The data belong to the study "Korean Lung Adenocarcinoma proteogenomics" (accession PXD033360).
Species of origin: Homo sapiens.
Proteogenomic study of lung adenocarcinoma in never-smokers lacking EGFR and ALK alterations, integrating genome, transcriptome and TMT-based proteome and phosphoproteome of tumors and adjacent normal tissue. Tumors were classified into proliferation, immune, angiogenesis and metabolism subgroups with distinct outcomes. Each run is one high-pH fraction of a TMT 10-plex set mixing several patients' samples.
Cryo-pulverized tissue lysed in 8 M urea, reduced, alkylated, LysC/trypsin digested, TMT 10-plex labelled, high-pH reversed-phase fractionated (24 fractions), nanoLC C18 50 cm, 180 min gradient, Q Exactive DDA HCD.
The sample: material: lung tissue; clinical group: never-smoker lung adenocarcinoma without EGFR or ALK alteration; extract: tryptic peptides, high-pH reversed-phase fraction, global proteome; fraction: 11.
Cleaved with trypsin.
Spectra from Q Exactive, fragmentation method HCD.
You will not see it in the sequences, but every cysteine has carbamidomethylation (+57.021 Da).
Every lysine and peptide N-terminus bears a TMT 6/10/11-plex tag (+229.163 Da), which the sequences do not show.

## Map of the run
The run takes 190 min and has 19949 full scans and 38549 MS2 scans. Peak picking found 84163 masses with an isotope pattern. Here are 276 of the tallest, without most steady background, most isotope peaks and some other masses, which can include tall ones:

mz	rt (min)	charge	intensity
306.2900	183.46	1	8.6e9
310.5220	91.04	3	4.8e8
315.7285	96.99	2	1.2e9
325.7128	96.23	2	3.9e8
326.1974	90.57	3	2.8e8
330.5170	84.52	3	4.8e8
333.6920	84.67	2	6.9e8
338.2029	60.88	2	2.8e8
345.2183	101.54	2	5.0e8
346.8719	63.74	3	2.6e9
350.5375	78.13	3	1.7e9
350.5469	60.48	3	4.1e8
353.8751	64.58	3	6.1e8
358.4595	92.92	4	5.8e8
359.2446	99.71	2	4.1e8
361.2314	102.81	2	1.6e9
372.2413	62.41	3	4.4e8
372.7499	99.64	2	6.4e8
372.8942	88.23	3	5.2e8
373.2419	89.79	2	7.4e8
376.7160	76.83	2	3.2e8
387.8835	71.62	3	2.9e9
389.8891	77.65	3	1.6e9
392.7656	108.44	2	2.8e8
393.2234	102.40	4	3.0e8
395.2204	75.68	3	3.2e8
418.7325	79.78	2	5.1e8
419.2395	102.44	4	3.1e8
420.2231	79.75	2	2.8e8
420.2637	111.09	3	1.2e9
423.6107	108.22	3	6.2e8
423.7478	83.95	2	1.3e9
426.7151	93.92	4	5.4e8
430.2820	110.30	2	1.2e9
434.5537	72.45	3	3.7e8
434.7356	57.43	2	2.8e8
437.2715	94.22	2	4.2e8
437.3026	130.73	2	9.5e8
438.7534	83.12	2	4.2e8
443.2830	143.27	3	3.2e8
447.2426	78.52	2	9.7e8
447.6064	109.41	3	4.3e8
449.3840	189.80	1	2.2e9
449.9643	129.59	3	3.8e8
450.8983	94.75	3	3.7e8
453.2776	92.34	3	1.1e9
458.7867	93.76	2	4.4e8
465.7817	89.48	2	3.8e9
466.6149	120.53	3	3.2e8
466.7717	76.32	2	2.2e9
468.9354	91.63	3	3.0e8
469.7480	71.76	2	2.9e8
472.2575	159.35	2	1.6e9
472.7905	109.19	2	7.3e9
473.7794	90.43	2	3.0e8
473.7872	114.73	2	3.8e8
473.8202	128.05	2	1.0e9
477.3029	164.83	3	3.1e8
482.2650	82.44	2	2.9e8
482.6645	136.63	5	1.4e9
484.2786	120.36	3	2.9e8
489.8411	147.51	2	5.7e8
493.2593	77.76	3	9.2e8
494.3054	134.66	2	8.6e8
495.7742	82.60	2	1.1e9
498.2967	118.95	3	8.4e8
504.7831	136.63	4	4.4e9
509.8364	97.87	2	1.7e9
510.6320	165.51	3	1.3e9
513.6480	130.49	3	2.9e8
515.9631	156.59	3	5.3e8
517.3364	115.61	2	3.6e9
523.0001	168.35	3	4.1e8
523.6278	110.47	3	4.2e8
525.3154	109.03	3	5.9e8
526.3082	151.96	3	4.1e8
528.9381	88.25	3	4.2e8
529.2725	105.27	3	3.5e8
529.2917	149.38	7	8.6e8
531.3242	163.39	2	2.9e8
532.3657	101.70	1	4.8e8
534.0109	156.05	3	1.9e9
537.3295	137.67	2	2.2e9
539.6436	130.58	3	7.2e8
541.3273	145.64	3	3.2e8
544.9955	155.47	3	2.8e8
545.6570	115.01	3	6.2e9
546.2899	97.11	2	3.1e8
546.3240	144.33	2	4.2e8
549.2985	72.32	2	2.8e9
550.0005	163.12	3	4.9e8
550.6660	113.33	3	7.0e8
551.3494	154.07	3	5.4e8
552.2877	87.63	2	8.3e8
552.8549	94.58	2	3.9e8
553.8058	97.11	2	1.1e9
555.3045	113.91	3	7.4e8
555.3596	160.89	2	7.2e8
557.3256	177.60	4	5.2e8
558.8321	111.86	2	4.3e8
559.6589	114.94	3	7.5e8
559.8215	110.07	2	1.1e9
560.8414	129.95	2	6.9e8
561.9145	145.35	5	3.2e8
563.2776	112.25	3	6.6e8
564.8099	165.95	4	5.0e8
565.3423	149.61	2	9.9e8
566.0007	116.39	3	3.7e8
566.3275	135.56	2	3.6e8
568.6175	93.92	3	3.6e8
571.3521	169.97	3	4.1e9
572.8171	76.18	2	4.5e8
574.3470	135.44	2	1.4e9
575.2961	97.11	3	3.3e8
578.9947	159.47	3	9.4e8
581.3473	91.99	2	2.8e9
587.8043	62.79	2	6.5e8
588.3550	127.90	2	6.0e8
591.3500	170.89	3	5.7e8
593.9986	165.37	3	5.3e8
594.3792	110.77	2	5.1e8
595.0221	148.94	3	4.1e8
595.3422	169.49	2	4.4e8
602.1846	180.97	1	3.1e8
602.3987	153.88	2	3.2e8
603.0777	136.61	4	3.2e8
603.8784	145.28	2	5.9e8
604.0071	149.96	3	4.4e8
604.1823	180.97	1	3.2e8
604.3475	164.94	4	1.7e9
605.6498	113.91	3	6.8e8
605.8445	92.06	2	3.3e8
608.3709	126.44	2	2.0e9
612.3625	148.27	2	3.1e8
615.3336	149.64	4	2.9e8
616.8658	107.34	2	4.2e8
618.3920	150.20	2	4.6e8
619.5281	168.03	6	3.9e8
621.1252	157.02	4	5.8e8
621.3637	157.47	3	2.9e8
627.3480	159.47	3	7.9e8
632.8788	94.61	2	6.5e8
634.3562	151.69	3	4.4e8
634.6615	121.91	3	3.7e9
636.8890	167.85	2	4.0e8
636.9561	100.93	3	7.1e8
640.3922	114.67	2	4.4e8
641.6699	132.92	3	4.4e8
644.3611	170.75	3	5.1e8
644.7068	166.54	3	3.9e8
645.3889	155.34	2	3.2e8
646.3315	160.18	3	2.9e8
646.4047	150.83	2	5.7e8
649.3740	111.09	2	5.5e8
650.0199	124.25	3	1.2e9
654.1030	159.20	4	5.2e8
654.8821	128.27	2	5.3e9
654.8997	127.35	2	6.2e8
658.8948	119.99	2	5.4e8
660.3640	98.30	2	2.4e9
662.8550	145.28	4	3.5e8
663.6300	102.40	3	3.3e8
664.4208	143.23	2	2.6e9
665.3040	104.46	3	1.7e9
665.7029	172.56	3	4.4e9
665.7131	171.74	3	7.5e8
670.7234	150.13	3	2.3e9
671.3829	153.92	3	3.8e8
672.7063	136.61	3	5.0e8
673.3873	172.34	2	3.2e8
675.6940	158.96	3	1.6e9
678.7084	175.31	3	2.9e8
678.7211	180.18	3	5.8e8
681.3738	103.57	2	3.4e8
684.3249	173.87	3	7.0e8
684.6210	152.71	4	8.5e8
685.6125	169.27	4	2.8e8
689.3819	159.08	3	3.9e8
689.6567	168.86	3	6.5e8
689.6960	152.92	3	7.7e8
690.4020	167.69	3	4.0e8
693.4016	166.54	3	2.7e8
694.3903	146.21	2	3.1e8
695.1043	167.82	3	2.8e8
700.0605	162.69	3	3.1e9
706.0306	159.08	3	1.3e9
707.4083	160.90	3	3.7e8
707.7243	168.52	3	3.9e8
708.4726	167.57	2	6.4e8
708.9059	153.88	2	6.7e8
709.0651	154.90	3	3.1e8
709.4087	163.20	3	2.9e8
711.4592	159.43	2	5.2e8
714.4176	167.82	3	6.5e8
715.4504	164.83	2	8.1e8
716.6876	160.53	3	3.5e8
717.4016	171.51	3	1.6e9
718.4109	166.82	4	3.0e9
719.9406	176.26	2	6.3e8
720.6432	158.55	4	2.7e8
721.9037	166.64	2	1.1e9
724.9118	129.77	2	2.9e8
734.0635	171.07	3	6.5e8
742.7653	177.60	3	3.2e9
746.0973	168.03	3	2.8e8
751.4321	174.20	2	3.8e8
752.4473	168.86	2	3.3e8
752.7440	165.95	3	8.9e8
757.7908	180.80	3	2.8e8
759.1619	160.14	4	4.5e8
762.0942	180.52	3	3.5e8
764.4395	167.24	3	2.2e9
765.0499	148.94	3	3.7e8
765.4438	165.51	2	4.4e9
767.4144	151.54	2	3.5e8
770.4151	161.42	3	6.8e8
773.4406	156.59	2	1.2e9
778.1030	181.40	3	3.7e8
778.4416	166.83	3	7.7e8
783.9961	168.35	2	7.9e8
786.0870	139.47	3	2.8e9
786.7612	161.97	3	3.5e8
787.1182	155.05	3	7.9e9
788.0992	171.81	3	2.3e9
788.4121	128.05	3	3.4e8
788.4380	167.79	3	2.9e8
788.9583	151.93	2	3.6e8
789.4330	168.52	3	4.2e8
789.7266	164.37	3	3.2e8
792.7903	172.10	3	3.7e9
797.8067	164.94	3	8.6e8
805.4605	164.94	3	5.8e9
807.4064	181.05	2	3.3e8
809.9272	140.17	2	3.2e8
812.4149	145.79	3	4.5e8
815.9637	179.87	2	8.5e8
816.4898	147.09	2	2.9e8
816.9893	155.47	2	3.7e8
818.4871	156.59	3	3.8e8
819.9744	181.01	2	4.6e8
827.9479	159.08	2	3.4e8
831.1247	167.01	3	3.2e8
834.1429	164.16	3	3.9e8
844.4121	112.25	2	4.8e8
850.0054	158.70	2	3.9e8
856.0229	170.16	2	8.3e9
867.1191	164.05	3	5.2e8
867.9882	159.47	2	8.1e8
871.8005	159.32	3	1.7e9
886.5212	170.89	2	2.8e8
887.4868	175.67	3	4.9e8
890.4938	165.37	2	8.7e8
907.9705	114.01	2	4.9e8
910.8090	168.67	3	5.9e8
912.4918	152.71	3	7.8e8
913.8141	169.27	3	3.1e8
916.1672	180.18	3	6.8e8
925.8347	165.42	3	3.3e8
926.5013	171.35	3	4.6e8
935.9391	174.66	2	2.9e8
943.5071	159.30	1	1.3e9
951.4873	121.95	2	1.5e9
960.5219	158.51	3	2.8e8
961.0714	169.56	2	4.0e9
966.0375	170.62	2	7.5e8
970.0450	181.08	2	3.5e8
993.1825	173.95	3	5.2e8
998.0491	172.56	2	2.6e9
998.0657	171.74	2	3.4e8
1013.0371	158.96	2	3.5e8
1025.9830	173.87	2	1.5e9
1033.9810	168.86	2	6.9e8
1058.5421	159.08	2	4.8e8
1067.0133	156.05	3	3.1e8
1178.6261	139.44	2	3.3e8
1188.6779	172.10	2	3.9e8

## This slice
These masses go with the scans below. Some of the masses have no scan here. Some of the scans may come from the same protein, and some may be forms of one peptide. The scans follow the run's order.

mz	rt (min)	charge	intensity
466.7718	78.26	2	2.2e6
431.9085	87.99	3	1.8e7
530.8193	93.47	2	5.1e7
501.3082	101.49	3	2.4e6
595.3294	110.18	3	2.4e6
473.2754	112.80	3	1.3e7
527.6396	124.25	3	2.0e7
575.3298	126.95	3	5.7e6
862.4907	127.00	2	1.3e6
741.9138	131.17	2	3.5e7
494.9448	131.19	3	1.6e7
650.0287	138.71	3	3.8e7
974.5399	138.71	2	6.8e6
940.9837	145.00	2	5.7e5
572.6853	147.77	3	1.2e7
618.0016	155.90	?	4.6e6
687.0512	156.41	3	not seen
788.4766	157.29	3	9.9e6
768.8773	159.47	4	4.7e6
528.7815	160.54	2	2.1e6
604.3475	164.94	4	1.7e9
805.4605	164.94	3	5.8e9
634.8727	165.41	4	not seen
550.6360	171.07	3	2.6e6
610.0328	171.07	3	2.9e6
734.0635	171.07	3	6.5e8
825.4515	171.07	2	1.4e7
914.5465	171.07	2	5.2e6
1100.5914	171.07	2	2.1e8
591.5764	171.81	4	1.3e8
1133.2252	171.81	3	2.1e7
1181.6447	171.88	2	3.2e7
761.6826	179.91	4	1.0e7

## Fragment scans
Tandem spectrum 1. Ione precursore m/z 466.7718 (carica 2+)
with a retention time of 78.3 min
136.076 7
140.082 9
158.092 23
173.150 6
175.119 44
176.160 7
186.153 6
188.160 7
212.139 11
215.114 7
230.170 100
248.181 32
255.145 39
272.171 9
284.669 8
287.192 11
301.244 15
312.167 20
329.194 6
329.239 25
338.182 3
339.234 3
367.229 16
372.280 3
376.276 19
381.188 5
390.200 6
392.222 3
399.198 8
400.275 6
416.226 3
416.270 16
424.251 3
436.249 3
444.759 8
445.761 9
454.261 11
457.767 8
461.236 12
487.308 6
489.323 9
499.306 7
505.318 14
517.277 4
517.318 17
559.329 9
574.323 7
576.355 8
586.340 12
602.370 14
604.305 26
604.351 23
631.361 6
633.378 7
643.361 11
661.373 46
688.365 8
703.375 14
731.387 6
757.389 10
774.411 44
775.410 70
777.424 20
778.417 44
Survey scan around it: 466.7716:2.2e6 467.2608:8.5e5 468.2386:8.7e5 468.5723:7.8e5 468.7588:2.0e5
Annotated peaks: 230.170 = cleaved tag, 661.373 = b(5), 175.119 = y(1), 255.145 = y(2)-NH3, 604.305 = y(6), 329.239 = b(1), 158.092 = y(1)-NH3, 604.351 = b(4), 312.167 = y(3)-NH3, 517.318 = b(3), 416.270 = b(2), 301.244 = a(1), 586.340 = b(4)-H2O, 643.361 = b(5)-H2O, 489.323 = a(3), 272.171 = y(2), 399.198 = y(4)-NH3, 576.355 = a(4), 457.767 = precursor-H2O²⁺, 633.378 = a(5), 499.306 = b(3)-H2O, 329.194 = y(3), 517.277 = y(5), 416.226 = y(4)
Assignment: VSTSGPR
Probability: 0.99

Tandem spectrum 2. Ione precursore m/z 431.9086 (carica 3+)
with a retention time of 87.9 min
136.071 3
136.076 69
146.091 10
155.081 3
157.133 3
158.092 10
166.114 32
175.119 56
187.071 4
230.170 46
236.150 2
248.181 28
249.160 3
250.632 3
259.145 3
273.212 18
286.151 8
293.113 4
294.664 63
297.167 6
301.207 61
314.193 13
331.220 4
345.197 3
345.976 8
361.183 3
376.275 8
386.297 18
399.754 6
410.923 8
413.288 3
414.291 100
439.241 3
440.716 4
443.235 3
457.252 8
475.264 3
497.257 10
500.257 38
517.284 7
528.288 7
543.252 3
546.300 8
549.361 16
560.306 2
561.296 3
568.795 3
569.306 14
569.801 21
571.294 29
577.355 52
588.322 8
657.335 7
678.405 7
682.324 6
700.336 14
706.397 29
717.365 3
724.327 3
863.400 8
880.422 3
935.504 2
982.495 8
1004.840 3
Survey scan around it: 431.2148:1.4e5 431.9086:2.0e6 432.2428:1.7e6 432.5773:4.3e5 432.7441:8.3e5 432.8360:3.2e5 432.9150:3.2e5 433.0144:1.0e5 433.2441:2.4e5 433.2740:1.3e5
Annotated peaks: 414.291 = b(2), 136.076 = imm(Y), 294.664 = y(5)²⁺, 301.207 = b(1), 175.119 = y(1), 577.355 = b(3), 230.170 = cleaved tag, 500.257 = y(4)-NH3, 166.114 = y(2)²⁺, 571.294 = y(5)-NH3, 706.397 = b(4), 273.212 = a(1), 386.297 = a(2), 549.361 = a(3), 700.336 = y(6)-NH3, 314.193 = y(2)-NH3, 158.092 = y(1)-NH3, 497.257 = y(8)²⁺, 863.400 = y(7)-NH3, 286.151 = y(5)-NH3²⁺, 588.322 = y(5), 517.284 = y(4), 678.405 = a(4), 187.071 = GE internal, 293.113 = YE internal, 440.716 = y(7)²⁺, 331.220 = y(2), 880.422 = y(7), 717.365 = y(6), 443.235 = y(3)-NH3, 250.632 = y(4)-NH3²⁺, 259.145 = y(4)²⁺, 560.306 = b(8)²⁺
Assignment: ALYEAGERR
Probability: 0.99

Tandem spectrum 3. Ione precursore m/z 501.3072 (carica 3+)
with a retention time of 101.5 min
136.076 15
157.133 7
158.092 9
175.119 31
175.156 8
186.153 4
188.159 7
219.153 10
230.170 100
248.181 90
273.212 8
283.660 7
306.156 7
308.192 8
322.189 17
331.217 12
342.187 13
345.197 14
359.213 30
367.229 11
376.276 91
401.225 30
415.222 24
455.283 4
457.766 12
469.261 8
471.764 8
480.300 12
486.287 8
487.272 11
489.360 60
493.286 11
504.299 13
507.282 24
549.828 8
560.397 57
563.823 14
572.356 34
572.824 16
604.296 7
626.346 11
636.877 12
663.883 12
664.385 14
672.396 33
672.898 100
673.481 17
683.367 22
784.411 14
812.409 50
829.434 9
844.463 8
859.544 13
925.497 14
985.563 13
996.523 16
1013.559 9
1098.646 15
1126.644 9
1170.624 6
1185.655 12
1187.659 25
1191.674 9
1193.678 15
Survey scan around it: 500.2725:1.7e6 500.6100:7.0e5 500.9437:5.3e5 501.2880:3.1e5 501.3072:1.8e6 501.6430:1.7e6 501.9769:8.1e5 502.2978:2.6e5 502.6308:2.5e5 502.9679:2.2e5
Annotated peaks: 230.170 = cleaved tag, 376.276 = y(1), 489.360 = y(2), 560.397 = y(3), 812.409 = b(5)-NH3, 572.356 = y(8)²⁺, 359.213 = b(1), 415.222 = b(5)²⁺, 507.282 = b(7)²⁺, 683.367 = b(4)-NH3, 673.481 = y(4), 322.189 = b(3)²⁺, 996.523 = b(7)-NH3, 1098.646 = a(8), 563.823 = b(8)²⁺, 925.497 = b(6)-NH3, 342.187 = b(4)-NH3²⁺, 859.544 = y(6), 985.563 = a(7), 331.217 = a(1), 487.272 = b(2), 626.346 = b(3)-NH3, 1013.559 = b(7), 829.434 = b(5), 1126.644 = b(8), 471.764 = b(6)²⁺, 469.261 = b(2)-H2O
Assignment: EQRGELAIK
Probability: 0.65
Not ruled out: EQRGELALK - 0.30

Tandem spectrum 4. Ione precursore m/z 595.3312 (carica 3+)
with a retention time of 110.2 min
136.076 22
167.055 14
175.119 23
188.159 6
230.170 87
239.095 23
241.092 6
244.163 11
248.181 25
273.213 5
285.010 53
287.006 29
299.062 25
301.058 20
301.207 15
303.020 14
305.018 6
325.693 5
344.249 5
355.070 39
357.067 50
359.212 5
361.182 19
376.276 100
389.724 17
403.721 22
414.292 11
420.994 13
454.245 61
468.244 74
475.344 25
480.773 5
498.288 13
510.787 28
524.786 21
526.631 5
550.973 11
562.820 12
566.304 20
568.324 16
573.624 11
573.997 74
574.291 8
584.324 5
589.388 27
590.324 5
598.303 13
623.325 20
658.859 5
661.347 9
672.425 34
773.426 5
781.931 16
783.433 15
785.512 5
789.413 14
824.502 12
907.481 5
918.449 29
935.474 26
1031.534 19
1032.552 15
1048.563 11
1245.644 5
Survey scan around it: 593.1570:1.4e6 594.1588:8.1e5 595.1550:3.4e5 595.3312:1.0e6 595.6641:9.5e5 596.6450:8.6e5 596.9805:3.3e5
Annotated peaks: 376.276 = y(1), 230.170 = cleaved tag, 573.997 = precursor-CH4SO³⁺, 468.244 = b(5)²⁺, 672.425 = y(4)-CH4SO, 918.449 = b(5)-NH3, 589.388 = y(3), 935.474 = b(5), 475.344 = y(2), 136.076 = imm(Y), 403.721 = b(4)²⁺, 524.786 = b(6)²⁺, 1031.534 = b(6)-NH3, 789.413 = b(4)-NH3, 498.288 = b(2)-NH3, 598.303 = b(7)²⁺, 1048.563 = b(6), 661.347 = b(3)-NH3, 785.512 = y(5)-CH4SO, 907.481 = a(5), 480.773 = y(6)-H2O²⁺, 1245.644 = b(8)-CH4SO
Assignment: REYQELM(ox)NVK
Probability: 0.99

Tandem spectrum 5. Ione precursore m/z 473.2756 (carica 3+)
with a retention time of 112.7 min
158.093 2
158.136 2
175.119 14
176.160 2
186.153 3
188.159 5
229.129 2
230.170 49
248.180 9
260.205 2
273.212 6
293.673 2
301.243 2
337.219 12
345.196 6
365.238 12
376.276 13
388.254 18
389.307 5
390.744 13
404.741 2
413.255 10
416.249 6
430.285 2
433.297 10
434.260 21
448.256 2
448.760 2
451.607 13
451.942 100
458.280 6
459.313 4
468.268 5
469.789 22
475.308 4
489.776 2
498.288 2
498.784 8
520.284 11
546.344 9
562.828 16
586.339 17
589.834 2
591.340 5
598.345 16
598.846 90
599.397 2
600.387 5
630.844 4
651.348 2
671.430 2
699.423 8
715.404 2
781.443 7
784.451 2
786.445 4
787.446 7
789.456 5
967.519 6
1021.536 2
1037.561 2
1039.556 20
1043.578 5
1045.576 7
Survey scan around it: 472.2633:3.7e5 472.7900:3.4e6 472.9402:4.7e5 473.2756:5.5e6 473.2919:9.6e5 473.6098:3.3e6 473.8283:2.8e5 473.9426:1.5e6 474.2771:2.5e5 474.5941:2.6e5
Annotated peaks: 230.170 = cleaved tag, 586.339 = b(4), 175.119 = y(1), 699.423 = b(5), 458.280 = b(2), 229.129 = y(2)-NH3, 158.093 = y(1)-NH3, 301.243 = a(1), 430.285 = a(2), 671.430 = a(5)
Assignment: VEGALSSARAAR isolated at M+1
Probability: 0.85

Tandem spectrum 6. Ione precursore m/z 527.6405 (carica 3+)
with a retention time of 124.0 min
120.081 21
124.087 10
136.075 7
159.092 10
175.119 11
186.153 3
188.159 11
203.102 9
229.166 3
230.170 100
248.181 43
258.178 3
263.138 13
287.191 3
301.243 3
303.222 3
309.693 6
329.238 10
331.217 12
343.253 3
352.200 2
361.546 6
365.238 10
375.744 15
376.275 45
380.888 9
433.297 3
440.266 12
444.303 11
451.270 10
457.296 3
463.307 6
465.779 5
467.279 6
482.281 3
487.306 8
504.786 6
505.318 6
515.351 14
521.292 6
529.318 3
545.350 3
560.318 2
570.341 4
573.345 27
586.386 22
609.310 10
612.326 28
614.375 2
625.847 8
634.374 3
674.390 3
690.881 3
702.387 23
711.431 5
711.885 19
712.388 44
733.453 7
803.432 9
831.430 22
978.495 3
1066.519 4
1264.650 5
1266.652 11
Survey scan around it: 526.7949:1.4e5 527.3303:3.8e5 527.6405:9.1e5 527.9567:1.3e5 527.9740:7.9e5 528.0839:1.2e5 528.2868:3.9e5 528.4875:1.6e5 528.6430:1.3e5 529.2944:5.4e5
Annotated peaks: 230.170 = cleaved tag, 376.275 = y(1), 573.345 = b(3), 702.387 = b(4), 831.430 = b(5), 586.386 = y(3)-NH3, 120.081 = imm(F), 375.744 = y(4)²⁺, 515.351 = y(2)-NH3, 331.217 = b(1), 440.266 = y(5)²⁺, 444.303 = b(2), 803.432 = a(5), 625.847 = y(8)²⁺, 733.453 = y(4)-NH3, 504.786 = y(6)²⁺, 258.178 = y(2)-NH3²⁺, 545.350 = a(3), 303.222 = a(1), 674.390 = a(4), 978.495 = b(6)
Assignment: TLEEEFARK
Probability: 0.99

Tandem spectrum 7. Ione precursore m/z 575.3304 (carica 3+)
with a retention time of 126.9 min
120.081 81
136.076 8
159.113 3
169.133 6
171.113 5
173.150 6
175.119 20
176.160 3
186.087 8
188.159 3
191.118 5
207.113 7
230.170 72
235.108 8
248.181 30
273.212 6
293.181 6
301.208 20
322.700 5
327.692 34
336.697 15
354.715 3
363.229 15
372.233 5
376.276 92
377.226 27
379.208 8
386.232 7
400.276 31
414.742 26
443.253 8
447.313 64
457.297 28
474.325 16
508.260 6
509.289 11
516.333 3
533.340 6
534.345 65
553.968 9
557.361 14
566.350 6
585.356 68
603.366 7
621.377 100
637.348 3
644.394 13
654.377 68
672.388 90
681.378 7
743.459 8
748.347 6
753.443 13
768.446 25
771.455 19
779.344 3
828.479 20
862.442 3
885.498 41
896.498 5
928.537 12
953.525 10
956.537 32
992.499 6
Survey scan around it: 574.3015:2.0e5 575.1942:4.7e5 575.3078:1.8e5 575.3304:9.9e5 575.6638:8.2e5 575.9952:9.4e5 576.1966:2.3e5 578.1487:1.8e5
Annotated peaks: 621.377 = y(4), 376.276 = y(1), 672.388 = b(5), 120.081 = imm(F), 230.170 = cleaved tag, 585.356 = b(4), 654.377 = b(5)-H2O, 534.345 = y(3), 447.313 = y(2), 885.498 = b(8), 956.537 = b(9), 400.276 = b(2), 457.297 = b(3), 768.446 = y(5), 301.208 = b(1), 828.479 = b(7), 771.455 = b(6), 557.361 = a(4), 644.394 = a(5), 753.443 = b(6)-H2O, 928.537 = a(9), 953.525 = y(8), 743.459 = a(6), 235.108 = FS internal, 186.087 = GQ internal, 207.113 = FS-CO internal, 603.366 = y(4)-H2O, 273.212 = a(1), 896.498 = y(7), 516.333 = y(3)-H2O
Assignment: AVGQSVGGAFSSAK
Probability: 0.99

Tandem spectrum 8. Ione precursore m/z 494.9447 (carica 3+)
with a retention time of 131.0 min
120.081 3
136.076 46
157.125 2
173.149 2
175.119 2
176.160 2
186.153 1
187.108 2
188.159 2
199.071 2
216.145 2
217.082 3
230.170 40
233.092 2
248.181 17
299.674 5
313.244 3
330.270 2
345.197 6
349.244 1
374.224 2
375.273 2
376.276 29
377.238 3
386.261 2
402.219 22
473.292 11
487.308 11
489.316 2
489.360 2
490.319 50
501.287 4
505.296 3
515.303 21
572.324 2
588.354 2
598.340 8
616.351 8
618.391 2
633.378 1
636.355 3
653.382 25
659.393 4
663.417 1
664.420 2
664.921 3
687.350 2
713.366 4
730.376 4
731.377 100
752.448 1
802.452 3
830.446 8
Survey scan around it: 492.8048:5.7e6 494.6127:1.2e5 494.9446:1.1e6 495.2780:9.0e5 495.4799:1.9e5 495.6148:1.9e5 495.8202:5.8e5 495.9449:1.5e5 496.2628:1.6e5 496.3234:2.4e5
Annotated peaks: 731.377 = b(5), 490.319 = y(2), 136.076 = imm(Y), 230.170 = cleaved tag, 376.276 = y(1), 653.382 = y(3), 402.219 = b(2), 515.303 = b(3), 473.292 = y(2)-NH3, 487.308 = a(3), 830.446 = b(6), 616.351 = b(4), 598.340 = b(4)-H2O, 345.197 = b(1), 713.366 = b(5)-H2O, 802.452 = a(6), 217.082 = TD internal, 636.355 = y(3)-NH3, 588.354 = a(4), 199.071 = TD-H2O internal, 374.224 = a(2), 752.448 = y(4)
Assignment: DGLTDVYNK
Probability: 0.99

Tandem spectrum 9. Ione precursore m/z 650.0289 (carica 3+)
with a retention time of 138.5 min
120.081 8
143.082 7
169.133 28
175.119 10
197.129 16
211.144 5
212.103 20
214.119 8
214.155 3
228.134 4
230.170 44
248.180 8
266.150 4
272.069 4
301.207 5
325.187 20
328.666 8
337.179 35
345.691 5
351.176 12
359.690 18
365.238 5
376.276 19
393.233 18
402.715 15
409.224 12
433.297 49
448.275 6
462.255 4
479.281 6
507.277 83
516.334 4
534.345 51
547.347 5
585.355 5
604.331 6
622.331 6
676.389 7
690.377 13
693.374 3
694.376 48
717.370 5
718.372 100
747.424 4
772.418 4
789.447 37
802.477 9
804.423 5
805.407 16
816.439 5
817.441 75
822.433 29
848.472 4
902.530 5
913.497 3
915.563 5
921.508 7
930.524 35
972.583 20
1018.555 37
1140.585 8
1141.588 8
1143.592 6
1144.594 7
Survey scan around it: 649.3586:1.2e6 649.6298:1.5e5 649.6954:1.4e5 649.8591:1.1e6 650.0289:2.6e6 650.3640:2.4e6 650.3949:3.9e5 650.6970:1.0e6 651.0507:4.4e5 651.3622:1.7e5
Annotated peaks: 718.372 = b(4), 507.277 = b(2), 817.441 = b(5), 534.345 = y(3), 433.297 = y(2), 694.376 = y(4), 230.170 = cleaved tag, 789.447 = a(5), 1018.555 = y(7), 930.524 = b(6), 822.433 = y(5), 169.133 = PV-CO internal, 325.187 = PVQ internal, 212.103 = NP internal, 376.276 = y(1), 393.233 = b(1), 805.407 = y(5)-NH3, 197.129 = PV internal, 402.715 = y(5)-H2O²⁺, 690.377 = a(4), 214.119 = NV internal, 921.508 = y(6), 604.331 = b(3), 479.281 = a(2), 365.238 = a(1), 804.423 = y(5)-H2O, 902.530 = a(6), 211.144 = LP internal, 228.134 = VQ internal, 516.334 = y(3)-H2O, 913.497 = b(6)-NH3
Assignment: YNPNVLPVQCTGK
Probability: 0.99
Further peaks fit a co-eluting peptide: AFVEATFQR, 2+, precursor 649.36. Ions: 175.119 = y(1), 448.275 = b(2), 547.347 = b(3), 622.331 = y(5), 676.389 = b(4), 747.424 = b(5), 848.472 = b(6)

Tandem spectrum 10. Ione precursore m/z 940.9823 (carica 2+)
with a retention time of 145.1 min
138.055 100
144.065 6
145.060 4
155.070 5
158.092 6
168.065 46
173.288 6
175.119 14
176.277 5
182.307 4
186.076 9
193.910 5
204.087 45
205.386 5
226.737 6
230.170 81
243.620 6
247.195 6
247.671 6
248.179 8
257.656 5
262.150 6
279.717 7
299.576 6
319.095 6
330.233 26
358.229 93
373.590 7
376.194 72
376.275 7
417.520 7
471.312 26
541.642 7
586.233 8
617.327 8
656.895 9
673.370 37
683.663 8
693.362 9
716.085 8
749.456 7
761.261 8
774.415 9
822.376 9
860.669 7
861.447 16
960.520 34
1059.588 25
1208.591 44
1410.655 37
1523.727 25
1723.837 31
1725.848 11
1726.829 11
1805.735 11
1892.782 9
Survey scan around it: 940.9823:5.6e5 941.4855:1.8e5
Annotated peaks: 358.229 = b(1), 230.170 = cleaved tag, 376.194 = y(3), 1208.591 = y(11), 673.370 = b(4), 1410.655 = y(13), 960.520 = b(7), 471.312 = b(2), 330.233 = a(1), 1523.727 = y(14), 1059.588 = b(8), 861.447 = b(6), 175.119 = y(1), 774.415 = b(5), 822.376 = y(7), 262.150 = y(2), 158.092 = y(1)-NH3
Assignment: QISDTSVVLSMDNSR
Probability: 0.99

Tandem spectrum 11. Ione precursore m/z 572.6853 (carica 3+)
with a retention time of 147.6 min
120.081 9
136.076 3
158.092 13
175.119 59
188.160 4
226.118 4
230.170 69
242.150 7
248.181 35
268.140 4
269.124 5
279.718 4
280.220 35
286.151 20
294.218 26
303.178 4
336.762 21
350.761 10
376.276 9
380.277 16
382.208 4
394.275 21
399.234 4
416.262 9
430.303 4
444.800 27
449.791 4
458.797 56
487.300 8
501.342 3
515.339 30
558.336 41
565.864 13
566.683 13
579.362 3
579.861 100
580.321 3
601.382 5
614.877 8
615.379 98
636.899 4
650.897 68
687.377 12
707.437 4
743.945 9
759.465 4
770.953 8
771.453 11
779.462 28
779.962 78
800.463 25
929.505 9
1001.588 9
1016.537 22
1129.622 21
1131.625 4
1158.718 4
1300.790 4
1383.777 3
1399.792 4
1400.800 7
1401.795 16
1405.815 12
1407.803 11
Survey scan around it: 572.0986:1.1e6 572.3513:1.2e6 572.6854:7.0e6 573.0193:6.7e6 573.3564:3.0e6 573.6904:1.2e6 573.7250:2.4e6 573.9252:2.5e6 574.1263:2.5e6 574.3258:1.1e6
Annotated peaks: 579.861 = b(6)²⁺, 615.379 = b(7)²⁺, 230.170 = cleaved tag, 650.897 = b(8)²⁺, 175.119 = y(1), 458.797 = b(4)²⁺, 558.336 = y(5), 515.339 = b(5)²⁺, 294.218 = b(1)²⁺, 800.463 = y(7), 1016.537 = y(9), 394.275 = b(3)²⁺, 1129.622 = y(10), 286.151 = y(2)-NH3, 158.092 = y(1)-NH3, 566.683 = precursor-H2O³⁺, 687.377 = y(6), 350.761 = b(2)²⁺, 416.262 = y(3), 929.505 = y(8), 487.300 = y(4), 242.150 = LQ internal, 1300.790 = b(8), 399.234 = y(3)-NH3, 707.437 = b(9)²⁺, 303.178 = y(2), 449.791 = b(4)-H2O²⁺, 1158.718 = b(6)
Assignment: KLSELEAALQR
Probability: 0.99

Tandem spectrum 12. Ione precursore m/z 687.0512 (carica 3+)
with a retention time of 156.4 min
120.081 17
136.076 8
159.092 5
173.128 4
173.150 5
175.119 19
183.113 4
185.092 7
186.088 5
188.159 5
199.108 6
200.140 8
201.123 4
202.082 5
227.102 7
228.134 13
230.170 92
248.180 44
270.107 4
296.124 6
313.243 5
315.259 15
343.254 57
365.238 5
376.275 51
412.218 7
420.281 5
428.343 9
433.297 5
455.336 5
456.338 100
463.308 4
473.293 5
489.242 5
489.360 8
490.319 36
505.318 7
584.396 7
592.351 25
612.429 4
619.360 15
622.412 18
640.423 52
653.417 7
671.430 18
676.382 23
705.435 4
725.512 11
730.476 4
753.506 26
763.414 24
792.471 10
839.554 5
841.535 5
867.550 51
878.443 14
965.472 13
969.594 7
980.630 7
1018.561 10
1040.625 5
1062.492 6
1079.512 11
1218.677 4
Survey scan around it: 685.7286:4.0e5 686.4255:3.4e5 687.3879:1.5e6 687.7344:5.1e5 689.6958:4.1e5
Annotated peaks: 456.338 = b(2), 230.170 = cleaved tag, 343.254 = b(1), 640.423 = b(4), 867.550 = b(6), 376.275 = y(1), 490.319 = y(2), 753.506 = b(5), 763.414 = y(5), 676.382 = y(4), 622.412 = b(4)-H2O, 315.259 = a(1), 619.360 = y(3), 878.443 = y(6), 965.472 = y(7), 228.134 = IN internal, 725.512 = a(5), 1079.512 = y(8), 428.343 = a(2), 200.140 = IN-CO internal, 412.218 = PSIN internal, 980.630 = b(7), 185.092 = PS internal, 1062.492 = y(8)-NH3, 473.293 = y(2)-NH3, 202.082 = NS internal, 839.554 = a(6), 201.123 = SI internal, 183.113 = SI-H2O internal, 173.128 = SI-CO internal, 612.429 = a(4)
Assignment: LIPSININSDSGENK
Probability: 0.99

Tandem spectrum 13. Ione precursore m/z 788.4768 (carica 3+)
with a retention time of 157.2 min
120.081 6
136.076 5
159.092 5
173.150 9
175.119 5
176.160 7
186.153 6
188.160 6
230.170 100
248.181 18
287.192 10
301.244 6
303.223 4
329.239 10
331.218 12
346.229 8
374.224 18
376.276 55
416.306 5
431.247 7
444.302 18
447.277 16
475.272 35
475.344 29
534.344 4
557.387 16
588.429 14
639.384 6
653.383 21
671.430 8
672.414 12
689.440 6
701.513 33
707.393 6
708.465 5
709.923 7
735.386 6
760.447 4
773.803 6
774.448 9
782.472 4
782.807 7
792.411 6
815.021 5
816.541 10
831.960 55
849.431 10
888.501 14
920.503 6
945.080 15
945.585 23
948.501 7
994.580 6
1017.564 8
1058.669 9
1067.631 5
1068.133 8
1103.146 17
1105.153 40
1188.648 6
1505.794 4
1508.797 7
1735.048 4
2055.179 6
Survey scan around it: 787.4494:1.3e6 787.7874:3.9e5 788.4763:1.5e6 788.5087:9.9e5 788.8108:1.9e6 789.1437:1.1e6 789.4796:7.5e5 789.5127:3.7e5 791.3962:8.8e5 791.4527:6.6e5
Annotated peaks: 230.170 = cleaved tag, 376.276 = y(1), 831.960 = b(12)²⁺, 475.272 = b(3), 701.513 = y(4), 475.344 = y(2), 945.585 = y(6), 653.383 = b(9)²⁺, 374.224 = b(2), 447.277 = a(3), 945.080 = y(13)²⁺, 588.429 = y(3), 888.501 = b(13)²⁺, 816.541 = y(5), 287.192 = b(1), 849.431 = b(7), 774.448 = b(11)²⁺, 1058.669 = y(7), 346.229 = a(2), 948.501 = b(8), 709.923 = b(10)²⁺, 782.807 = precursor-NH3³⁺, 735.386 = b(5), 994.580 = b(15)²⁺, 792.411 = b(6), 920.503 = a(8), 707.393 = a(5), 136.076 = imm(Y), 708.465 = y(8)²⁺, 815.021 = y(11)²⁺, 782.472 = precursor-H2O³⁺
Assignment: GSTPYGGVKLEDLIVK
Probability: 0.99

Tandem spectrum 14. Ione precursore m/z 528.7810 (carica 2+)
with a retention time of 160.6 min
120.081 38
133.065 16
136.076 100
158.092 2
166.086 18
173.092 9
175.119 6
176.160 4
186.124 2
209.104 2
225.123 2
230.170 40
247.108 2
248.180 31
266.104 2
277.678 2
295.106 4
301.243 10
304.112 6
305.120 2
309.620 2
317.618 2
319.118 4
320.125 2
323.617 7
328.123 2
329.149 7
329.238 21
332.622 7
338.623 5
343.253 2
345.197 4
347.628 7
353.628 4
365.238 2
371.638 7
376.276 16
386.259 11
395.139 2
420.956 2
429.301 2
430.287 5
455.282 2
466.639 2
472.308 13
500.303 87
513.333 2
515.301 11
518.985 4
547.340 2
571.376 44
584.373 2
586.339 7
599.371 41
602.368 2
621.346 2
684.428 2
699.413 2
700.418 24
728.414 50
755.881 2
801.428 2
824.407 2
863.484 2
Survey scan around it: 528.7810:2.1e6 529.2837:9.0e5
Annotated peaks: 136.076 = imm(Y), 500.303 = b(3), 728.414 = b(5), 571.376 = a(4), 599.371 = b(4), 230.170 = cleaved tag, 120.081 = imm(F), 700.418 = a(5), 329.238 = b(1), 166.086 = y(1), 472.308 = a(3), 386.259 = b(2), 301.243 = a(1), 329.149 = y(2)
Assignment: VGNVEYF
Probability: 0.95

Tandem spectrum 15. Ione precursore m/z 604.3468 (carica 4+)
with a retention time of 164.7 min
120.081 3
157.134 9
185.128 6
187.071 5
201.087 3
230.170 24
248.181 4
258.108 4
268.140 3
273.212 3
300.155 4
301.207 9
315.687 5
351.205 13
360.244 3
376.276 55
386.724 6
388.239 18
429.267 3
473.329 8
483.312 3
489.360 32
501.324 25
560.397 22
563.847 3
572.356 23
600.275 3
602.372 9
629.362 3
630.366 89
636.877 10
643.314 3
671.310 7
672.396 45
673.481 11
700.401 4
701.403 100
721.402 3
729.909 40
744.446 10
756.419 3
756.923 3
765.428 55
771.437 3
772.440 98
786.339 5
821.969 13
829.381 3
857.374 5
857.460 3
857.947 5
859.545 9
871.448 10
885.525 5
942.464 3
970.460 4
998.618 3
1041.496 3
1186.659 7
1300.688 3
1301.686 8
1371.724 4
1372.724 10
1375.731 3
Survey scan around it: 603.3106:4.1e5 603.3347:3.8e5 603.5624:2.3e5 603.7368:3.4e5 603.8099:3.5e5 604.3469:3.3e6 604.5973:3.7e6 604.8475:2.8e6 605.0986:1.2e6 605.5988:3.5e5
Annotated peaks: 701.403 = b(5), 772.440 = b(6), 630.366 = b(4), 376.276 = y(1), 765.428 = y(12)²⁺, 672.396 = y(10)²⁺, 729.909 = y(11)²⁺, 489.360 = y(2), 501.324 = b(3), 230.170 = cleaved tag, 572.356 = y(8)²⁺, 560.397 = y(3), 388.239 = b(2), 821.969 = y(13)²⁺, 673.481 = y(4), 871.448 = b(15)²⁺, 636.877 = y(9)²⁺, 744.446 = a(6), 859.545 = y(6), 301.207 = b(1), 157.134 = AI-CO internal, 602.372 = a(4), 473.329 = a(3), 185.128 = AI internal, 187.071 = AD internal, 885.525 = b(7), 300.155 = IAD internal, 258.108 = EQ internal, 273.212 = a(1), 756.923 = y(12)-H2O²⁺ M+1, 721.402 = y(11)-NH3²⁺, 563.847 = y(8)-NH3²⁺, 201.087 = EA internal, 756.419 = y(12)-H2O²⁺, 998.618 = y(7)-NH3, 483.312 = b(3)-H2O, 360.244 = a(2)
Assignment: ASLEAAIADAEQRGELAIK
Probability: 0.99

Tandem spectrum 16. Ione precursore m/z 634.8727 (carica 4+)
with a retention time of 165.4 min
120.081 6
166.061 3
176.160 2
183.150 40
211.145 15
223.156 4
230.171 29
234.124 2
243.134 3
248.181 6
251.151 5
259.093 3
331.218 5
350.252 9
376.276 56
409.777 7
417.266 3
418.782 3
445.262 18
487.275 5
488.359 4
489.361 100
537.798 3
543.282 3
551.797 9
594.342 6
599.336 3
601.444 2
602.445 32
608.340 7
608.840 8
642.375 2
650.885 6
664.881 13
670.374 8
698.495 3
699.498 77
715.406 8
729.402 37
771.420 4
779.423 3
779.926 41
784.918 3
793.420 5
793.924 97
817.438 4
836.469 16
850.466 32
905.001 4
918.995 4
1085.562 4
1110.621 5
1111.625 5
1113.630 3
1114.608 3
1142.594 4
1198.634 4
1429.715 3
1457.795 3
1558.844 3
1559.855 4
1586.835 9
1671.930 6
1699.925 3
Annotated peaks: 489.361 = y(2), 793.924 = b(12)²⁺, 699.498 = y(4), 376.276 = y(1), 183.150 = PI-CO internal, 729.402 = b(11)²⁺, 602.445 = y(3), 850.466 = b(13)²⁺, 230.171 = cleaved tag, 445.262 = b(2), 211.145 = PI internal, 664.881 = b(10)²⁺, 1586.835 = b(12), 551.797 = b(8)²⁺, 350.252 = y(4)²⁺, 670.374 = b(5), 608.840 = b(9)²⁺ M+1, 608.340 = b(9)²⁺, 120.081 = imm(F), 1671.930 = a(13), 251.151 = LH internal, 487.275 = b(7)²⁺, 331.218 = b(1), 918.995 = b(14)²⁺, 1559.855 = a(12) M+1, 223.156 = LH-CO internal, 817.438 = b(6), 1085.562 = b(8)-NH3, 1198.634 = b(9)-NH3, 1699.925 = b(13), 599.336 = b(4), 543.282 = b(8)-NH3²⁺, 784.918 = b(12)-H2O²⁺, 1457.795 = b(11), 417.266 = a(2), 418.782 = y(5)²⁺, 243.134 = EL internal, 1558.844 = a(12), 259.093 = EE internal, 642.375 = a(5)
Assignment: TNPGAFRELIEELHPIIK isolated at M+1
Probability: 0.99

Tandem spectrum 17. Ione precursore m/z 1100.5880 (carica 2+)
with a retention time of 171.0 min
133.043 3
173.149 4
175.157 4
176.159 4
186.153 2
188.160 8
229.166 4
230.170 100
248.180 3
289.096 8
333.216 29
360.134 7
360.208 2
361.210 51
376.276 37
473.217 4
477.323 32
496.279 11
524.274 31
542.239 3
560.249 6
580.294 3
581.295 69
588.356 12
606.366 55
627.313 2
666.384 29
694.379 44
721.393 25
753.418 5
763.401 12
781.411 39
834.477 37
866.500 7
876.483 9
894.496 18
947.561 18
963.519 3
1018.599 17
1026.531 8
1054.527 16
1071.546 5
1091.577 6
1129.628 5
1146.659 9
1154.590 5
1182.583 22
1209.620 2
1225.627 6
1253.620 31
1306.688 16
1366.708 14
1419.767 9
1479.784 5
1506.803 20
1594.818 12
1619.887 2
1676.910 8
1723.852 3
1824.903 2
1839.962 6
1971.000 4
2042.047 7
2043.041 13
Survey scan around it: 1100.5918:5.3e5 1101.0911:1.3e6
Annotated peaks: 230.170 = cleaved tag, 581.295 = b(3), 606.366 = y(3), 361.210 = b(1), 694.379 = b(4), 781.411 = b(5), 376.276 = y(1), 834.477 = y(5), 477.323 = y(2), 524.274 = b(2), 1253.620 = b(9), 333.216 = a(1), 666.384 = a(4), 721.393 = y(4), 1182.583 = b(8), 1506.803 = y(11), 947.561 = y(6), 894.496 = b(6), 1018.599 = y(7), 1054.527 = b(7), 1306.688 = y(9), 1366.708 = b(10), 588.356 = y(3)-H2O, 1594.818 = b(12), 763.401 = b(5)-H2O, 496.279 = a(2), 1419.767 = y(10), 876.483 = b(6)-H2O, 1146.659 = y(8), 1676.910 = y(13), 1026.531 = a(7), 289.096 = CQ internal, 866.500 = a(6), 360.134 = CQA internal, 1839.962 = y(14), 1091.577 = precursor-H2O²⁺, 1225.627 = a(9), 1154.590 = a(8), 753.418 = a(5), 1479.784 = b(11), 1129.628 = y(8)-NH3, 473.217 = LCQA internal, 1723.852 = b(13), 133.043 = imm(C(cam)), 1619.887 = y(12), 1824.903 = b(14)
Assignment: MYGISLCQAILDETK
Probability: 0.99

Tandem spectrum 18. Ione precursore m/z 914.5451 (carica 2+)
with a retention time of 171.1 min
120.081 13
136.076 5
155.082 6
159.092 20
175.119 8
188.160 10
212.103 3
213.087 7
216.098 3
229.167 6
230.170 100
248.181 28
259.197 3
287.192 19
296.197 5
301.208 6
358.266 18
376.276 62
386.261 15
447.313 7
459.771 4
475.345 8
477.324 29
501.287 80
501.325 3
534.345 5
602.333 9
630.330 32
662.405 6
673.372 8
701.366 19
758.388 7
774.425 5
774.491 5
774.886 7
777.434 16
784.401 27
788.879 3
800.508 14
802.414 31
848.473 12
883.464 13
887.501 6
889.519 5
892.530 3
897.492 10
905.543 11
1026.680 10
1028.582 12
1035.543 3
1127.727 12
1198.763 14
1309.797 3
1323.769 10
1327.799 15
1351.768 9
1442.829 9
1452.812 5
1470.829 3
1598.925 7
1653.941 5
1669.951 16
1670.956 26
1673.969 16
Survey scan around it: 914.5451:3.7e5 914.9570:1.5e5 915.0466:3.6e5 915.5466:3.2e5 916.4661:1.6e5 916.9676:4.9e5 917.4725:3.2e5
Annotated peaks: 230.170 = cleaved tag, 501.287 = b(3), 376.276 = y(1), 630.330 = b(4), 802.414 = b(6), 477.324 = y(2), 784.401 = b(6)-H2O, 701.366 = b(5), 287.192 = b(1), 358.266 = a(2), 1327.799 = y(10), 386.261 = b(2), 800.508 = y(5), 1198.763 = y(9), 1028.582 = b(8), 1127.727 = y(8), 905.543 = precursor-H2O²⁺, 897.492 = b(7)-H2O, 1323.769 = a(11), 1026.680 = y(7), 1442.829 = y(11), 602.333 = a(4), 1351.768 = b(11), 673.372 = a(5), 1452.812 = b(12), 774.425 = a(6), 1309.797 = y(10)-H2O, 259.197 = a(1)
Assignment: GVDEATIID(-h2o)ILTK
Probability: 0.85

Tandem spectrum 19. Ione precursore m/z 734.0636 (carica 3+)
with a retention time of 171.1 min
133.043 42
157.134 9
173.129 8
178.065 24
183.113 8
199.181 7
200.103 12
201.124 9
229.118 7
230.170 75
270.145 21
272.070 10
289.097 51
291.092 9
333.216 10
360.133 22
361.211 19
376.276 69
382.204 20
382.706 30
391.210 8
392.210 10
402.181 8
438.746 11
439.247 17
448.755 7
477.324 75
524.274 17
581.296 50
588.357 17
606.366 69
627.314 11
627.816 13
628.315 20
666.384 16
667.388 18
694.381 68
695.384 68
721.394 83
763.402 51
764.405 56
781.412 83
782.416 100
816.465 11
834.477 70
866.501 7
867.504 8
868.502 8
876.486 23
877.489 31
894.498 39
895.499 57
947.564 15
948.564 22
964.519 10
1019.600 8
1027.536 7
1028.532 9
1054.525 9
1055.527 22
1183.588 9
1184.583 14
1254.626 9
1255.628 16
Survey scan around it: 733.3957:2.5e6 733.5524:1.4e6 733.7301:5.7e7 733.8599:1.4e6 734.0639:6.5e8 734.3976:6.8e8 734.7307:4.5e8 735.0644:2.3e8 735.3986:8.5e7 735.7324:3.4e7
The same neutral mass as scan 17, at another charge and at about the same time. Shared peaks include that scan's b(6), b(7), y(1), y(2), y(3), y(4), y(5) and y(6).
Annotated peaks: 721.394 = y(4), 781.412 = b(5), 230.170 = cleaved tag, 477.324 = y(2), 834.477 = y(5), 376.276 = y(1), 606.366 = y(3), 694.381 = b(4), 289.097 = CQ internal, 763.402 = b(5)-H2O, 581.296 = b(3), 133.043 = imm(C(cam)), 894.498 = b(6), 876.486 = b(6)-H2O, 360.133 = CQA internal, 361.211 = b(1), 524.274 = b(2), 588.357 = y(3)-H2O, 666.384 = a(4), 947.564 = y(6), 200.103 = QA internal, 816.465 = y(5)-H2O, 333.216 = a(1), 201.124 = IS internal, 1054.525 = b(7), 868.502 = a(6) M+2, 183.113 = IS-H2O internal, 173.129 = IS-CO internal, 402.181 = LCQ internal, 867.504 = a(6) M+1, 866.501 = a(6), 229.118 = LD internal
Assignment: MYGISLCQAILDETK
Probability: 0.99

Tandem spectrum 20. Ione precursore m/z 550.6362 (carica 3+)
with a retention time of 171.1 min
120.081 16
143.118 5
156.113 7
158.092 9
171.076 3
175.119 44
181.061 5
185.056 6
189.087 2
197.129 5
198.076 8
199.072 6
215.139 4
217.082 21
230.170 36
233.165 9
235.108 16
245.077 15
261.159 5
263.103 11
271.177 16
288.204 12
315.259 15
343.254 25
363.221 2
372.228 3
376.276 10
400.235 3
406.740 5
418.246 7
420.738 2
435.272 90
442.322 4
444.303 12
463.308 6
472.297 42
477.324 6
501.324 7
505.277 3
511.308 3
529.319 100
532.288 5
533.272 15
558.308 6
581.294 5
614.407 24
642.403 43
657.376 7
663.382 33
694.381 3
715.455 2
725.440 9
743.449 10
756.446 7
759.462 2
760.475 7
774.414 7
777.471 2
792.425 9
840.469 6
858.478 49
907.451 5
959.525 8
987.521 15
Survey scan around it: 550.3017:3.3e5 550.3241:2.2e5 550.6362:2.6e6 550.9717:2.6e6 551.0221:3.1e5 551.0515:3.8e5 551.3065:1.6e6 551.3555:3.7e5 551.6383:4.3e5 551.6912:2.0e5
Annotated peaks: 529.319 = b(3), 435.272 = y(3), 858.478 = b(6), 175.119 = y(1), 642.403 = b(4), 472.297 = b(2), 230.170 = cleaved tag, 663.382 = y(5), 343.254 = b(1), 614.407 = a(4), 217.082 = TD internal, 235.108 = N(deam)F-CO internal, 271.177 = y(2)-NH3, 120.081 = imm(F), 245.077 = DE internal, 533.272 = y(4)-NH3, 315.259 = a(1), 987.521 = b(7), 444.303 = a(2), 288.204 = y(2), 263.103 = N(deam)F internal, 743.449 = b(5), 792.425 = y(6), 725.440 = b(5)-H2O, 158.092 = y(1)-NH3, 233.165 = FL-CO internal, 959.525 = a(7), 418.246 = y(3)-NH3, 774.414 = y(6)-H2O, 501.324 = a(3), 840.469 = b(6)-H2O, 199.072 = TD-H2O internal, 581.294 = y(10)-NH3²⁺, 907.451 = y(7), 261.159 = FL internal, 532.288 = y(4)-H2O, 197.129 = LT-H2O internal, 215.139 = LT internal, 511.308 = b(3)-H2O, 189.087 = TD-CO internal, 715.455 = a(5)
Assignment: LEGLTDEIN(deam)FLR
Probability: 0.99

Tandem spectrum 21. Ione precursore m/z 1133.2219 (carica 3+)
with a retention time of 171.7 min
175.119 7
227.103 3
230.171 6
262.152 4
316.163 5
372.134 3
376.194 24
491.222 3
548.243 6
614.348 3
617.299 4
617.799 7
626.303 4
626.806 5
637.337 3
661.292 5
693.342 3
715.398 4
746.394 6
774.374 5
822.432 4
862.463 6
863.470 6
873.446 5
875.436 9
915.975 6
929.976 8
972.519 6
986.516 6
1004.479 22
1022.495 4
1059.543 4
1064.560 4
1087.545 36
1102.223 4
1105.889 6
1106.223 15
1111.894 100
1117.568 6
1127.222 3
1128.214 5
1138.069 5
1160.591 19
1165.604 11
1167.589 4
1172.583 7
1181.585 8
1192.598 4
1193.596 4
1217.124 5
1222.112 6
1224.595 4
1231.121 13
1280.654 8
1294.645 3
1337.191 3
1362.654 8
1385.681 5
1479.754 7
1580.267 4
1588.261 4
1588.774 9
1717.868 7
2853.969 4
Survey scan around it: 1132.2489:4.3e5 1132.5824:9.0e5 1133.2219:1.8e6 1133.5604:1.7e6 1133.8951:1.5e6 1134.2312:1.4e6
Compared with scan 10, the neutral mass is about 1516.69 Da heavier. The peaks in common include that scan's y(1), y(2) and y(3).
Annotated peaks: 1111.894 = precursor-CH4SO³⁺, 1087.545 = b(16)²⁺, 376.194 = y(3), 1004.479 = b(6), 1160.591 = y(11)-CH4SO, 1231.121 = b(19)²⁺, 875.436 = b(5), 1362.654 = y(13)-CH4SO, 1181.585 = b(18)²⁺, 929.976 = b(13)²⁺, 1280.654 = b(20)²⁺, 175.119 = y(1), 1172.583 = b(18)-H2O²⁺, 1222.112 = b(19)-H2O²⁺, 1117.568 = b(7), 746.394 = b(4), 230.171 = cleaved tag, 972.519 = y(9)-CH4SO, 986.516 = b(14)²⁺, 873.446 = y(8)-CH4SO, 1385.681 = b(9)-NH3, 774.374 = y(7)-CH4SO, 661.292 = y(6)-CH4SO, 1138.069 = b(17)²⁺, 1059.543 = y(10)-CH4SO, 1224.595 = y(11), 262.152 = y(2), 822.432 = b(11)²⁺, 1337.191 = b(21)²⁺, 693.342 = b(9)-NH3²⁺, 637.337 = b(8)²⁺, 491.222 = y(4), 1127.222 = precursor-H2O³⁺
Assignment: Q(-nh3)LYEEEIRELQSQISDTSVVLSM(ox)DNSR
Probability: 0.70

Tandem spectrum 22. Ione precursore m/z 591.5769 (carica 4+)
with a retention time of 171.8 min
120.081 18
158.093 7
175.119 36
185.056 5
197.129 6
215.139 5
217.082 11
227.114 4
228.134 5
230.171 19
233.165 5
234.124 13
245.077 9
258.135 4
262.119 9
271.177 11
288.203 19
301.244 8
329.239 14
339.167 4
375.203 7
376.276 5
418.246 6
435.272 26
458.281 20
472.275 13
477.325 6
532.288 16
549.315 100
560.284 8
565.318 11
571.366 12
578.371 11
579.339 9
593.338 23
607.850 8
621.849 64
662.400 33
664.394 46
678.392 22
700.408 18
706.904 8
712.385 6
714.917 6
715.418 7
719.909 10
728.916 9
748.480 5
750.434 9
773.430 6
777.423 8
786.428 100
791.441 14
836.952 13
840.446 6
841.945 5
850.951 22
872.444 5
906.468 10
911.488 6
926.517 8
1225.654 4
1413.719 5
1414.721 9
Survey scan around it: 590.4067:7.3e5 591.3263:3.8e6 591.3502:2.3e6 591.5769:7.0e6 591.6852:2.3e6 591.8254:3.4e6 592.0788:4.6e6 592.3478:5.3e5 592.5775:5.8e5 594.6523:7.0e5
Annotated peaks: 786.428 = b(12)²⁺, 549.315 = y(4), 621.849 = b(9)²⁺, 175.119 = y(1), 662.400 = y(5), 435.272 = y(3), 593.338 = b(8)²⁺, 678.392 = b(10)²⁺, 850.951 = b(13)²⁺, 458.281 = b(2), 230.171 = cleaved tag, 288.203 = y(2), 700.408 = b(4), 120.081 = imm(F), 532.288 = y(4)-NH3, 791.441 = y(6), 329.239 = b(1), 234.124 = NF-CO internal, 472.275 = b(6)²⁺, 571.366 = b(3), 271.177 = y(2)-NH3, 217.082 = ES internal, 906.468 = y(7), 719.909 = b(11)-H2O²⁺, 245.077 = DE internal, 728.916 = b(11)²⁺, 262.119 = NF internal, 926.517 = b(6)-NH3, 777.423 = b(12)-H2O²⁺, 301.244 = a(1), 375.203 = INF internal, 158.093 = y(1)-NH3, 418.246 = y(3)-NH3, 773.430 = y(6)-H2O, 197.129 = LT-H2O internal, 228.134 = IN internal, 841.945 = b(13)-H2O²⁺, 215.139 = LT internal, 1225.654 = b(9)-NH3
Assignment: VELESRLEGLTDEINFLR isolated at M+1
Probability: 0.99

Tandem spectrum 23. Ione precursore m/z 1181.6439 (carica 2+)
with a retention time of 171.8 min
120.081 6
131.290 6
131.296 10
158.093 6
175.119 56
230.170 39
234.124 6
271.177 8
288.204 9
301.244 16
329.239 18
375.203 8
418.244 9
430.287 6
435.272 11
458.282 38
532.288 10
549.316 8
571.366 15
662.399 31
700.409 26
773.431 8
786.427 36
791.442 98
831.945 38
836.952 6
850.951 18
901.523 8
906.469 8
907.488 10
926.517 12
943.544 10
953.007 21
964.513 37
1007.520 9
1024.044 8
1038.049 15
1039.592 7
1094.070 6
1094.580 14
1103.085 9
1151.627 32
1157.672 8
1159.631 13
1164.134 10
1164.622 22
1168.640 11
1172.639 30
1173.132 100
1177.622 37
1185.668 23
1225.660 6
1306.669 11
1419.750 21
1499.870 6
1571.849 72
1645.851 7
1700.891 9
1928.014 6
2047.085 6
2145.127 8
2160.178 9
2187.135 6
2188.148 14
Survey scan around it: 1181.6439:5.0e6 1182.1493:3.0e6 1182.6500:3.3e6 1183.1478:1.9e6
Relative to scan 20, this peptide measures about 712.39 Da heavier. The peaks in common include that scan's y(1), y(2) and y(3).
Annotated peaks: 1173.132 = precursor-NH3²⁺, 791.442 = y(6), 1571.849 = b(12), 175.119 = y(1), 230.170 = cleaved tag, 831.945 = y(14)²⁺, 458.282 = b(2), 964.513 = b(15)²⁺, 1177.622 = y(10), 786.427 = b(12)²⁺, 662.399 = y(5), 1172.639 = precursor-H2O²⁺, 700.409 = b(4), 1185.668 = b(8), 953.007 = y(16)²⁺, 1419.750 = y(12), 850.951 = b(13)²⁺, 329.239 = b(1), 301.244 = a(1), 571.366 = b(3), 1038.049 = b(16)²⁺, 1094.580 = b(17)²⁺, 926.517 = b(6)-NH3, 1306.669 = y(11), 1168.640 = b(8)-NH3, 435.272 = y(3), 532.288 = y(4)-NH3, 943.544 = b(6), 907.488 = b(14)²⁺, 1700.891 = b(13), 288.204 = y(2), 1007.520 = y(8), 418.244 = y(3)-NH3, 906.469 = y(7), 773.431 = y(6)-H2O, 1157.672 = a(8), 271.177 = y(2)-NH3, 549.316 = y(4), 375.203 = INF internal, 1039.592 = b(7)-NH3, 1645.851 = y(14)-NH3, 430.287 = a(2), 1928.014 = b(15), 120.081 = imm(F), 158.093 = y(1)-NH3, 1225.660 = b(9)-NH3
Assignment: VELESRLEGLTDEINFLR
Probability: 0.99

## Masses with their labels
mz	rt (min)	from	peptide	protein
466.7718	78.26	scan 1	VSTSGPR	KRT8 (or a close relative)
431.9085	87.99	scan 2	ALYEAGERR	ANXA1
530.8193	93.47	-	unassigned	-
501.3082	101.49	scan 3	EQRGELAIK (I or L uncertain)	KRT8 (or a close relative)
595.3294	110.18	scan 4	REYQELM(ox)NVK	KRT8 (or a close relative)
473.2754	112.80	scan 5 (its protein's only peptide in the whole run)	VEGALSSARAAR isolated at M+1	CROCC2 (rests on one peptide)
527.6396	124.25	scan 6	TLEEEFARK	SLK
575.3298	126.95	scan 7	AVGQSVGGAFSSAK	AVL9
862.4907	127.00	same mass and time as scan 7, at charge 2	AVGQSVGGAFSSAK	AVL9
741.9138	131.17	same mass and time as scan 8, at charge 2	DGLTDVYNK	ACAT1
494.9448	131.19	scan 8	DGLTDVYNK	ACAT1
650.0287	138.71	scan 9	YNPNVLPVQCTGK	ATP1B1
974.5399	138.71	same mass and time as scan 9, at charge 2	YNPNVLPVQCTGK	ATP1B1
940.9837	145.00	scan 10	QISDTSVVLSMDNSR	KRT8 (or a close relative)
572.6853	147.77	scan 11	KLSELEAALQR	KRT8 (or a close relative)
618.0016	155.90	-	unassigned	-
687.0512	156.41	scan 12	LIPSININSDSGENK	SLK
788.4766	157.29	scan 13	GSTPYGGVKLEDLIVK	ACAT1
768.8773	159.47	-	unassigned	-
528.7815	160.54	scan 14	VGNVEYF	ATP1B1
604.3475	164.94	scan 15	ASLEAAIADAEQRGELAIK	KRT8 (or a close relative)
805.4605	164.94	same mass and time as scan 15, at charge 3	ASLEAAIADAEQRGELAIK	KRT8 (or a close relative)
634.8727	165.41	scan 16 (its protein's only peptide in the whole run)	TNPGAFRELIEELHPIIK isolated at M+1	FRYL (rests on one peptide)
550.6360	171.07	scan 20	LEGLTDEIN(deam)FLR	KRT8 (or a close relative)
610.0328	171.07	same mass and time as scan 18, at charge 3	GVDEATIID(-h2o)ILTK	ANXA1
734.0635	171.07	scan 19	MYGISLCQAILDETK	ANXA1
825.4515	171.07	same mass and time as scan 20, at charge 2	LEGLTDEIN(deam)FLR	KRT8 (or a close relative)
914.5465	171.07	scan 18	GVDEATIID(-h2o)ILTK	ANXA1
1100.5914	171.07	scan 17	MYGISLCQAILDETK	ANXA1
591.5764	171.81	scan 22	VELESRLEGLTDEINFLR isolated at M+1	KRT8 (or a close relative)
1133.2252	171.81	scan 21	Q(-nh3)LYEEEIRELQSQISDTSVVLSM(ox)DNSR (uncertain)	KRT8 (or a close relative), if the peptide is right
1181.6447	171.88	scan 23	VELESRLEGLTDEINFLR	KRT8 (or a close relative)
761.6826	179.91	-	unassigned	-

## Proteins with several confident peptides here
- Scans 1, 3, 4, 10, 11, 15, 20, 22 and 23: 8 peptides of Keratin, type II cytoskeletal 8 (KRT8, P05787). These scans cover residues 12-18, 208-225, 238-252, 329-347, 352-362 and 372-381 of its 483 residues. 2 of the peptides could also come from a close relative. Scan 21 may belong here too.
- Scans 2, 17, 18 and 19: 3 peptides of Annexin A1 (ANXA1, P04083). These scans cover residues 59-71, 205-213 and 318-332 of its 346 residues.
- Scans 6 and 12: 2 peptides of STE20-like serine/threonine-protein kinase (SLK, Q9H2G2). These scans cover residues 709-723 and 1188-1196 of its 1235 residues.
- Scans 8 and 13: 2 peptides of Acetyl-CoA acetyltransferase, mitochondrial (ACAT1, P24752). These scans cover residues 166-190 of its 427 residues.
- Scans 9 and 14: 2 peptides of Sodium/potassium-transporting ATPase subunit beta-1 (ATP1B1, P05026). These scans cover residues 204-216 and 224-230 of its 303 residues.